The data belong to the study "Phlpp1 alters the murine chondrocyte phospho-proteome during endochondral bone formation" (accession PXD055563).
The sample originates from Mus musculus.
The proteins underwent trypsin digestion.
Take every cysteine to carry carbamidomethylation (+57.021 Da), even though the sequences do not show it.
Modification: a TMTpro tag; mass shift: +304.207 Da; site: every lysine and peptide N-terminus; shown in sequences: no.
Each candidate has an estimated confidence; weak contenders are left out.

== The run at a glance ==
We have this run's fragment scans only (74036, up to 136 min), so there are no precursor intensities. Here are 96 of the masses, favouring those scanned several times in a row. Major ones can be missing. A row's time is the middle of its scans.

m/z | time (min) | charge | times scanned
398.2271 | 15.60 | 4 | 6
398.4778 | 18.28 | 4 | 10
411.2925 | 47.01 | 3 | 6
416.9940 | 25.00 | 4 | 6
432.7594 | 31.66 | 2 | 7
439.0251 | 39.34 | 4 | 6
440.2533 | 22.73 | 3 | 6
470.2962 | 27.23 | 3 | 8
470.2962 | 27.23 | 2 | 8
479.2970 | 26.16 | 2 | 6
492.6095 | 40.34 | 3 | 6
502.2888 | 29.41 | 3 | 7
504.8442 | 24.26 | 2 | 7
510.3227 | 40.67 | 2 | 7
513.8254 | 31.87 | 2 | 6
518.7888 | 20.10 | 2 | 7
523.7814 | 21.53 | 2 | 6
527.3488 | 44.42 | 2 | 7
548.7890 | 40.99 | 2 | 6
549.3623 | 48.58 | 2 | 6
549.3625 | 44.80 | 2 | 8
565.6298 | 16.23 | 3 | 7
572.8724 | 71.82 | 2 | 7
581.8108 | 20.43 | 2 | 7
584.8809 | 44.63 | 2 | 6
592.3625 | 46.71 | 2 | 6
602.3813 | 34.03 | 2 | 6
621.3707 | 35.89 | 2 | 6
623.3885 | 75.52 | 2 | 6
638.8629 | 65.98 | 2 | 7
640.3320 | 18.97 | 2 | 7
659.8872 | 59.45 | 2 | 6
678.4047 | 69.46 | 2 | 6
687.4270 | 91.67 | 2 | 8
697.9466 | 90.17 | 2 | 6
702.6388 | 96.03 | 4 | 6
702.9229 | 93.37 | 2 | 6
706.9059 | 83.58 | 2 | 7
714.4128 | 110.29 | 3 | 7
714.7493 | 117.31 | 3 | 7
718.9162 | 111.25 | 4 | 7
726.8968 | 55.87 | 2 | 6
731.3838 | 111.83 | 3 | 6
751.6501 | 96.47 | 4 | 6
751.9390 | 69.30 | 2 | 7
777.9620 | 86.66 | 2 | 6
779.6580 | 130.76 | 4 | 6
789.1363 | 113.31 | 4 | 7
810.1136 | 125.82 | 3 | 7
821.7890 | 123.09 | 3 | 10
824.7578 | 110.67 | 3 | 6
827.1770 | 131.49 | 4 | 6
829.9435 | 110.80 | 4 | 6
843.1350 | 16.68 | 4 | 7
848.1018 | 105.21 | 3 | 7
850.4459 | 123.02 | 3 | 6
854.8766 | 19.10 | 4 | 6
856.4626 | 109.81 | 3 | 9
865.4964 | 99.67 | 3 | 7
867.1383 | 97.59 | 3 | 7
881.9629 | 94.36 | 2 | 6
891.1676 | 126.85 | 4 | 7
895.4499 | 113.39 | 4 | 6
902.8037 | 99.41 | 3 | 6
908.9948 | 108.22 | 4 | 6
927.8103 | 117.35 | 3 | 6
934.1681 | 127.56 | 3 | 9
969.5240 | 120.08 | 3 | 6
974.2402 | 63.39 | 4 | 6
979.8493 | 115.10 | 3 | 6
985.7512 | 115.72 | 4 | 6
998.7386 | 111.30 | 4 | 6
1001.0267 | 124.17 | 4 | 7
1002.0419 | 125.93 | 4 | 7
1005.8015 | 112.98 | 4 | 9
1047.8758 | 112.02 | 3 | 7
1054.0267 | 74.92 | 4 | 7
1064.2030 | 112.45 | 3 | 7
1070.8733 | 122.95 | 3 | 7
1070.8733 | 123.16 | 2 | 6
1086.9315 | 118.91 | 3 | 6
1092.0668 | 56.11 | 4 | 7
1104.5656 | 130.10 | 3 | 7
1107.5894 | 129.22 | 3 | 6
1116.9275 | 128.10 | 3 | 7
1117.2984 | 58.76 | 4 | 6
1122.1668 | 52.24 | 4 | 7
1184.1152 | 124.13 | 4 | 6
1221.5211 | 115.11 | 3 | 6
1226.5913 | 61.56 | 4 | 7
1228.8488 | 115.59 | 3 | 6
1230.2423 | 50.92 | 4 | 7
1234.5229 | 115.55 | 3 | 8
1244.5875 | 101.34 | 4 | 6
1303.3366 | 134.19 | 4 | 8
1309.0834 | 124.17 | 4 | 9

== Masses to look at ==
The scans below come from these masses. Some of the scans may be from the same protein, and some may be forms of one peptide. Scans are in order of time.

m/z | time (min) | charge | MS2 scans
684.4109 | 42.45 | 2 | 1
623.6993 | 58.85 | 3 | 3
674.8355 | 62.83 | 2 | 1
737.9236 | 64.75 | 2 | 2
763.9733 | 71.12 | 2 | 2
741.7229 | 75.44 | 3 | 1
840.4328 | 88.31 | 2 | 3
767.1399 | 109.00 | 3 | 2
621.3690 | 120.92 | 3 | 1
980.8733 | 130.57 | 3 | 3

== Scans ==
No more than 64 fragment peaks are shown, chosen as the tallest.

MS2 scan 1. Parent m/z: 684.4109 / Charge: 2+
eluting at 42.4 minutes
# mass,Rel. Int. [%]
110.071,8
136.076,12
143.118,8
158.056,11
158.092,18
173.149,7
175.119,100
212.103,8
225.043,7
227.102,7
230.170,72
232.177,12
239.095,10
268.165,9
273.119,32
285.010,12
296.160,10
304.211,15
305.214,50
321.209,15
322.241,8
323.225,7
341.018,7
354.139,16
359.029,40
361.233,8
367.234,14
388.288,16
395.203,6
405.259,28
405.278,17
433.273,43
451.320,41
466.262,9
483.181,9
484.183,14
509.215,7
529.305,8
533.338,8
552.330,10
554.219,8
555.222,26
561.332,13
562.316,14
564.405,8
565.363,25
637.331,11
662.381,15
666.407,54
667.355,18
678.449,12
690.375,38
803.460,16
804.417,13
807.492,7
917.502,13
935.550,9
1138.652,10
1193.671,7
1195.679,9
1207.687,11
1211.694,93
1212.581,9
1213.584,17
Best match: QGANEIK
Est. probability: 65%
Could also be: QGAENIK [15%]
From: Homeobox-containing protein 1 (Hmbox1, Q8BJA3), if the peptide is right
What each peak is, assuming the first:
  451.320 y1
  564.405 y2
  807.492 y4
  935.550 y6
  433.273 b1
  561.332 b3
  804.417 b5
  917.502 b6
  405.278 a1
  533.338 a3
  305.214 tag ion

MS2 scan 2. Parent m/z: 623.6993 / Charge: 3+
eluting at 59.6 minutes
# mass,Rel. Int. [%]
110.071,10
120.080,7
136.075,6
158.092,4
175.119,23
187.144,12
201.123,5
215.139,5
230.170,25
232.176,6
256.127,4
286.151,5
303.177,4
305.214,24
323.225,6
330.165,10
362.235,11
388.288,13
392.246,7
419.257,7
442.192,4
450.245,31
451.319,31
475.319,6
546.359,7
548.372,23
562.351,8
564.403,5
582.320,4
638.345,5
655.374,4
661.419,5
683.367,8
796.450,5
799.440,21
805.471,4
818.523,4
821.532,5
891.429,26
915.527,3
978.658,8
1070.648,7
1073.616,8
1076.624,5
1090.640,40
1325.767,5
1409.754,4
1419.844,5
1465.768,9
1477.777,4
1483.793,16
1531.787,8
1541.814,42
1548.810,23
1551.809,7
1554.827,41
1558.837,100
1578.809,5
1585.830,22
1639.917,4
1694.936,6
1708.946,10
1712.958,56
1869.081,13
Best match: GIAKPASADFQR
Est. probability: 99%
Could also be: n/a
From: Immunoglobulin-binding protein 1 (Igbp1, Q61249)
What each peak is:
  175.119 y1
  303.177 y2
  450.245 y3
  891.429 y8
  362.235 b1
  475.319 b2
  546.359 b3
  978.658 b4
  1419.844 b9
  158.092 y1-17
  286.151 y2-17
  1869.081 precursor
  120.080 imm(F)
  305.214 tag ion

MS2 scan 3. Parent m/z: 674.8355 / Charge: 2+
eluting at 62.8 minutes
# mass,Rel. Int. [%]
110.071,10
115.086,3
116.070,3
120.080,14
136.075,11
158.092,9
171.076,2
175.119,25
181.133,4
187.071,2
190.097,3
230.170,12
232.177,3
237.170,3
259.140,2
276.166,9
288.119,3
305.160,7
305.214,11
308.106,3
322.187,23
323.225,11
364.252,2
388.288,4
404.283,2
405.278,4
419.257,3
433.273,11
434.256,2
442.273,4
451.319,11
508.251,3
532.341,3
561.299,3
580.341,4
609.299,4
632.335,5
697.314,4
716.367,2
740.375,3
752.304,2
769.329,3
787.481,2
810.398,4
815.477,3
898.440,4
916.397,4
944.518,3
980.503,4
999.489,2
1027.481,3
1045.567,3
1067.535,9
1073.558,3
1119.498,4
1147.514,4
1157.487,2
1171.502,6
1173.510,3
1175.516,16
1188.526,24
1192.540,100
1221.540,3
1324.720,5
Best match: QFCTGEFR
Est. probability: 99%
Could also be: n/a
From: Peptidyl-prolyl cis-trans isomerase H (Ppih, Q9D868)
What each peak is:
  175.119 y1
  322.187 y2
  508.251 y4
  609.299 y5
  769.329 y6
  916.397 y7
  433.273 b1
  580.341 b2
  740.375 b3
  898.440 b5
  1027.481 b6
  158.092 y1-17
  305.160 y2-17
  752.304 y6-17
  405.278 a1
  999.489 a6
  288.119 int. TGE
  120.080 imm(F)
  305.214 tag ion

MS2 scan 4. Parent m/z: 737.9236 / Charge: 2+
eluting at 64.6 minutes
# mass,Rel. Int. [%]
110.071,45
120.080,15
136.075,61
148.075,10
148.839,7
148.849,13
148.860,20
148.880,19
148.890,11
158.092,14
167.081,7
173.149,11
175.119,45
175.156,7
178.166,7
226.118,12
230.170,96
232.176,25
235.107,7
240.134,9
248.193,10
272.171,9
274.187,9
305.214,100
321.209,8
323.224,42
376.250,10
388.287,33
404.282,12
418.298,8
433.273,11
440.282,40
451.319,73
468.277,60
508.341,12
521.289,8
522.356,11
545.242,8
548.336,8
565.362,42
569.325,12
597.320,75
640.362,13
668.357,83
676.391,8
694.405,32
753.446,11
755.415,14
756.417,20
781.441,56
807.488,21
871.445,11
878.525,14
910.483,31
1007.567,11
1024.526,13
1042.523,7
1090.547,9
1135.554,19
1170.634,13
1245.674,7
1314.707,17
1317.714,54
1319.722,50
Best match: YEALENK
Est. probability: 99%
Could also be: n/a
From: Structural maintenance of chromosomes protein 2 (Smc2, Q8CG48)
What each peak is:
  451.319 y1
  565.362 y2
  694.405 y3
  807.488 y4
  878.525 y5
  1007.567 y6
  468.277 b1
  597.320 b2
  668.357 b3
  781.441 b4
  910.483 b5
  1024.526 b6
  548.336 y2-17
  676.391 y3-18
  440.282 a1
  569.325 a2
  640.362 a3
  753.446 a4
  136.075 imm(Y)
  305.214 tag ion

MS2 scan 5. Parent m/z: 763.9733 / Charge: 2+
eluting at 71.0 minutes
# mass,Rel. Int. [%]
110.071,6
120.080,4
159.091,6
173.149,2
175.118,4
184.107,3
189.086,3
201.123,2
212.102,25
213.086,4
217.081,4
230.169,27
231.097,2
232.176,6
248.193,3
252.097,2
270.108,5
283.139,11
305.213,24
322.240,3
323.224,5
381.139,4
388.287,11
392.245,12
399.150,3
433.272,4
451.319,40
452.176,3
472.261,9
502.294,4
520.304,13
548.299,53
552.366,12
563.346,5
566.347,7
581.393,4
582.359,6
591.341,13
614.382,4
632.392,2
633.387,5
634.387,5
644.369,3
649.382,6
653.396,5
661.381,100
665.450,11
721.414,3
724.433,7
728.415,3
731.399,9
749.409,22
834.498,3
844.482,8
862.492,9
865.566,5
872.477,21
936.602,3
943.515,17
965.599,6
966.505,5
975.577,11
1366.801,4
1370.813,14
Best match: SQAASILTK
Est. probability: 99%
Could also be: n/a
From: Structural maintenance of chromosomes protein 2 (Smc2, Q8CG48)
What each peak is:
  451.319 y1
  552.366 y2
  665.450 y3
  865.566 y5
  936.602 y6
  392.245 b1
  520.304 b2
  591.341 b3
  749.409 b5
  862.492 b6
  975.577 b7
  502.294 b2-18
  644.369 b4-18
  731.399 b5-18
  844.482 b6-18
  563.346 a3
  721.414 a5
  834.498 a6
  305.213 tag ion

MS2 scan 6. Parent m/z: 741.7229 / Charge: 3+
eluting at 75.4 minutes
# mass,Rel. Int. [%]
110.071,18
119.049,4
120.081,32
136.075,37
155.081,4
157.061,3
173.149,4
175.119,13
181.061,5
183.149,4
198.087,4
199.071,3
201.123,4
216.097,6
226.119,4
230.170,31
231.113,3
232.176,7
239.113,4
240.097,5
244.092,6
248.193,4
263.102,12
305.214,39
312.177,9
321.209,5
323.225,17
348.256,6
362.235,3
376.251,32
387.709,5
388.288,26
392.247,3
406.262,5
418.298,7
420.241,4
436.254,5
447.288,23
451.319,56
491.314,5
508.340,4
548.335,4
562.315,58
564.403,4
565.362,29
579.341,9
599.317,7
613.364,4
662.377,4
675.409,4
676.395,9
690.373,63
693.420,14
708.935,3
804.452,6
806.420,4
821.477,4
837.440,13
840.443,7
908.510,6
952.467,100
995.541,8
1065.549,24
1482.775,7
Best match: AADQFDLYSSQQNK
Est. probability: 99%
Could also be: n/a
From: UPF0461 protein C5orf24 homolog (Q80X32)
What each peak is:
  451.319 y1
  565.362 y2
  693.420 y3
  821.477 y4
  908.510 y5
  995.541 y6
  376.251 b1
  447.288 b2
  562.315 b3
  690.373 b4
  837.440 b5
  952.467 b6
  1065.549 b7
  548.335 y2-17
  675.409 y3-18
  676.395 y3-17
  804.452 y4-17
  348.256 a1
  662.377 a4
  198.087 int. SQ-18
  216.097 int. SQ
  244.092 int. DQ
  263.102 int. FD
  120.081 imm(F)
  136.075 imm(Y)
  305.214 tag ion

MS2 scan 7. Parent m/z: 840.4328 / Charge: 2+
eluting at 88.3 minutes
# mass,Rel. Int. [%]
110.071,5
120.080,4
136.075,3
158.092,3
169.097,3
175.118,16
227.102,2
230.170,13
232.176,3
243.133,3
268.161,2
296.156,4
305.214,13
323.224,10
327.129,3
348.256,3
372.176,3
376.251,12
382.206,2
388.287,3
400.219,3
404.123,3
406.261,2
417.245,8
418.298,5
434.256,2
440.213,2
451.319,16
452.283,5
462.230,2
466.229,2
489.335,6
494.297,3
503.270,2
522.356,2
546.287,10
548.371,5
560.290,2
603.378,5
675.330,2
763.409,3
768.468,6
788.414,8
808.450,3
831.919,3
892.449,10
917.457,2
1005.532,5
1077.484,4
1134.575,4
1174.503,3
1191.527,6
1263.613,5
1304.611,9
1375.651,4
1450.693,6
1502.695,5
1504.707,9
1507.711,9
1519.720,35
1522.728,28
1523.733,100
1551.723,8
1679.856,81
Best match: ALNCEIEELER
Est. probability: 99%
Could also be: n/a
From: Structural maintenance of chromosomes protein 2 (Smc2, Q8CG48)
What each peak is:
  175.118 y1
  417.245 y3
  546.287 y4
  675.330 y5
  788.414 y6
  917.457 y7
  1077.484 y8
  1191.527 y9
  1304.611 y10
  376.251 b1
  489.335 b2
  603.378 b3
  763.409 b4
  892.449 b5
  1005.532 b6
  1134.575 b7
  1263.613 b8
  158.092 y1-17
  400.219 y3-17
  1174.503 y9-17
  348.256 a1
  831.919 precursor-17^2+
  1679.856 precursor
  372.176 int. EIE
  404.123 int. NCE
  305.214 tag ion

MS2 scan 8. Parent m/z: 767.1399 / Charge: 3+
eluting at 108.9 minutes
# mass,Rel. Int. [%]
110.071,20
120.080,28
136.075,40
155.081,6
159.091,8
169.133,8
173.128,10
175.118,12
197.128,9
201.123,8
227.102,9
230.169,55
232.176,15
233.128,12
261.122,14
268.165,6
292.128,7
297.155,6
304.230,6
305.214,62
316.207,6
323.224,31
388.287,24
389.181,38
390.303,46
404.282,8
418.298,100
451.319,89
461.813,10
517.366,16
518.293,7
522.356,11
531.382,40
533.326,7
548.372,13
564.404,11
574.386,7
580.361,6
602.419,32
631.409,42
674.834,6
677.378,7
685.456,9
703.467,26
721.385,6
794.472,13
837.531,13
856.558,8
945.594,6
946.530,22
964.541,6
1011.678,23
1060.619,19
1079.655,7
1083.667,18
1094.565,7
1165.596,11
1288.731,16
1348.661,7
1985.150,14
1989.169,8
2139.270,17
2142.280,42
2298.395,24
Best match: ILATIEDLDQKK
Est. probability: 99%
Could also be: n/a
From: Structural maintenance of chromosomes protein 2 (Smc2, Q8CG48)
What each peak is:
  451.319 y1
  1011.678 y3
  418.298 b1
  531.382 b2
  602.419 b3
  703.467 b4
  945.594 b6
  1060.619 b7
  1288.731 b9
  685.456 b4-18
  390.303 a1
  305.214 tag ion

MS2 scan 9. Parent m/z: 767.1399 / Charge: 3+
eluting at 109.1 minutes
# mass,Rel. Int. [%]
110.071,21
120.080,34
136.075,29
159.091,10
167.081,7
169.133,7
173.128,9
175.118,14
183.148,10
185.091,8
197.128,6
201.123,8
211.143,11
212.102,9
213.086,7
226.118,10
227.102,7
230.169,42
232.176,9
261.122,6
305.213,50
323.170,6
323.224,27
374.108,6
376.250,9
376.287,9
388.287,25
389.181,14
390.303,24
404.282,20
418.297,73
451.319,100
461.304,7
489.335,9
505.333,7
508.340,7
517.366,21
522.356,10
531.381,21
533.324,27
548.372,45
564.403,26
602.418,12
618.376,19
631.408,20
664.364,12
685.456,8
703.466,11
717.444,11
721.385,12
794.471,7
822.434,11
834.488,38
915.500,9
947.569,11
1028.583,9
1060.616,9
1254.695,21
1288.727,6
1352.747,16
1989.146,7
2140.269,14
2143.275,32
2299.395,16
The same precursor as scan 8 and at about the same time. The peaks in common include scan 8's b1, b2, b3, b4, b7, b9 and y1.
Best match: ILATIEDLDQKK
Est. probability: 99%
Could also be: n/a
From: Structural maintenance of chromosomes protein 2 (Smc2, Q8CG48)
What each peak is:
  451.319 y1
  418.297 b1
  531.381 b2
  602.418 b3
  703.466 b4
  1060.616 b7
  1288.727 b9
  685.456 b4-18
  390.303 a1
  2299.395 precursor
  305.213 tag ion

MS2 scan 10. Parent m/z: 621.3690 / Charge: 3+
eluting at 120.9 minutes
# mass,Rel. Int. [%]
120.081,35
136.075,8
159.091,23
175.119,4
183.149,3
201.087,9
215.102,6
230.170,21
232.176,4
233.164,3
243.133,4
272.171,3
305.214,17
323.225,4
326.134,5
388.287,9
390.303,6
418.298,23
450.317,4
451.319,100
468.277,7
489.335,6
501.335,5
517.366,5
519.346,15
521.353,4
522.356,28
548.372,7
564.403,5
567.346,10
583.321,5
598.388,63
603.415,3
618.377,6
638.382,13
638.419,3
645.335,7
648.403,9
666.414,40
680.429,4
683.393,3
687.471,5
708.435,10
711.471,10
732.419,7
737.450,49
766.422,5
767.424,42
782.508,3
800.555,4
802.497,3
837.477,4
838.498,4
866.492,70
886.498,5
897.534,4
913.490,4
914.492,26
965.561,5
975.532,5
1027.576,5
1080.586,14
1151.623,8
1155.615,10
Best match: ITFAEVDAIFK
Est. probability: 99%
Could also be: n/a
From: E3 ubiquitin-protein ligase RNF213 (Rnf213, E9Q555)
What each peak is:
  451.319 y1
  598.388 y2
  711.471 y3
  782.508 y4
  897.534 y5
  418.298 b1
  519.346 b2
  666.414 b3
  737.450 b4
  866.492 b5
  965.561 b6
  1080.586 b7
  1151.623 b8
  501.335 b2-18
  648.403 b3-18
  390.303 a1
  638.419 a3
  838.498 a5
  201.087 int. AE
  215.102 int. VD
  120.081 imm(F)
  305.214 tag ion

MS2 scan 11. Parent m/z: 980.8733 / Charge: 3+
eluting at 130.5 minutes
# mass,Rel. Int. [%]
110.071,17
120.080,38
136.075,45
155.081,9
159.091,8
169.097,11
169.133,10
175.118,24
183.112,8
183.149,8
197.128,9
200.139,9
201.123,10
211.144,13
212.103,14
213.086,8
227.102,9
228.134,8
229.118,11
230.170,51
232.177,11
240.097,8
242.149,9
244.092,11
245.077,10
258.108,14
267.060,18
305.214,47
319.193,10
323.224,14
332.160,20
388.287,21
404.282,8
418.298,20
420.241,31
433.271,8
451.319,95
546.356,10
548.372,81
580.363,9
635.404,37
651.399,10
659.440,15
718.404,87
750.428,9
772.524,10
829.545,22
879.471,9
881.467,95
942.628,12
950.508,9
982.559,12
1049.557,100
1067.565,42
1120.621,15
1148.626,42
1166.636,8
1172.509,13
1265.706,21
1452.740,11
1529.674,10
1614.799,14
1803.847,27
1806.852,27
Best match: DLGQYVSVVVLDEVGLAEDSPK
Est. probability: 99%
Could also be: n/a
From: E3 ubiquitin-protein ligase RNF213 (Rnf213, E9Q555)
What each peak is:
  451.319 y1
  548.372 y2
  635.404 y3
  750.428 y4
  879.471 y5
  950.508 y6
  1120.621 y8
  420.241 b1
  718.404 b4
  881.467 b5
  1067.565 b7
  1166.636 b8
  1265.706 b9
  1049.557 b7-18
  1148.626 b8-18
  201.123 int. LD-28
  229.118 int. LD
  242.149 int. GLA
  245.077 int. DE
  136.075 imm(Y)
  305.214 tag ion

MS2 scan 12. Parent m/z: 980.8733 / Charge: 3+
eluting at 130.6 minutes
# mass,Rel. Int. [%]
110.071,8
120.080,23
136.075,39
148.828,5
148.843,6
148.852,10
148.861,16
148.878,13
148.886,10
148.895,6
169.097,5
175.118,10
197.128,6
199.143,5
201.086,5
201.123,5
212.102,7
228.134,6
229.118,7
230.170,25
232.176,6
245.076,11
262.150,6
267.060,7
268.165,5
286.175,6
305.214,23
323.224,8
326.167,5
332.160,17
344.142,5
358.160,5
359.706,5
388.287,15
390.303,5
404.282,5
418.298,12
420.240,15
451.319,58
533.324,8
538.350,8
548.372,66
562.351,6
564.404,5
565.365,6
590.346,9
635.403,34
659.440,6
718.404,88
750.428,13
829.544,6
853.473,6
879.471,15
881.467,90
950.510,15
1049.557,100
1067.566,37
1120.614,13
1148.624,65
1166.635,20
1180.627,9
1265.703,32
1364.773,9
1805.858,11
The same precursor as scan 11 and at about the same time. Shared peaks include scan 11's b9, y1, y2, y3, y4, y5, y6 and y8.
Best match: DLGQYVSVVVLDEVGLAEDSPK
Est. probability: 99%
Could also be: n/a
From: E3 ubiquitin-protein ligase RNF213 (Rnf213, E9Q555)
What each peak is:
  451.319 y1
  548.372 y2
  635.403 y3
  750.428 y4
  879.471 y5
  950.510 y6
  1120.614 y8
  420.240 b1
  533.324 b2
  590.346 b3
  718.404 b4
  881.467 b5
  1067.566 b7
  1166.635 b8
  1265.703 b9
  1364.773 b10
  1049.557 b7-18
  1148.624 b8-18
  562.351 a3
  853.473 a5
  199.143 int. VV
  201.086 int. AE
  201.123 int. LD-28
  229.118 int. LD
  245.076 int. DE
  268.165 int. VSV-18
  286.175 int. VSV
  344.142 int. DEV
  358.160 int. LDE
  136.075 imm(Y)
  305.214 tag ion

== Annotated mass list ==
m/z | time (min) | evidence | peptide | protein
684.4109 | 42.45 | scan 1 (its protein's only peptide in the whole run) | QGANEIK (uncertain) | Hmbox1, if the peptide is right (rests on one peptide)
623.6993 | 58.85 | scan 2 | GIAKPASADFQR | Igbp1
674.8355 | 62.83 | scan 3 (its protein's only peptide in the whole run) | QFCTGEFR | Ppih (rests on one peptide)
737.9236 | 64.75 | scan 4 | YEALENK | Smc2
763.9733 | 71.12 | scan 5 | SQAASILTK | Smc2
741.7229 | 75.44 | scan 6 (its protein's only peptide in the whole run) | AADQFDLYSSQQNK | UPF0461 protein C5orf24 homolog (Q80X32) (rests on one peptide)
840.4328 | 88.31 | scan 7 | ALNCEIEELER | Smc2
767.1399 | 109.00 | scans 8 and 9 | ILATIEDLDQKK | Smc2
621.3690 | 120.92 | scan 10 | ITFAEVDAIFK | Rnf213
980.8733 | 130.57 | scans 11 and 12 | DLGQYVSVVVLDEVGLAEDSPK | Rnf213

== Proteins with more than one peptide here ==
- Scans 4, 5, 7, 8 and 9: 4 peptides of Structural maintenance of chromosomes protein 2 (Smc2, Q8CG48). These scans cover residues 276-286, 669-677, 773-779 and 1015-1026 of its 1191 residues.
- Scans 10, 11 and 12: 2 peptides of E3 ubiquitin-protein ligase RNF213 (Rnf213, E9Q555). These scans cover residues 1261-1271 and 2794-2815 of its 5148 residues.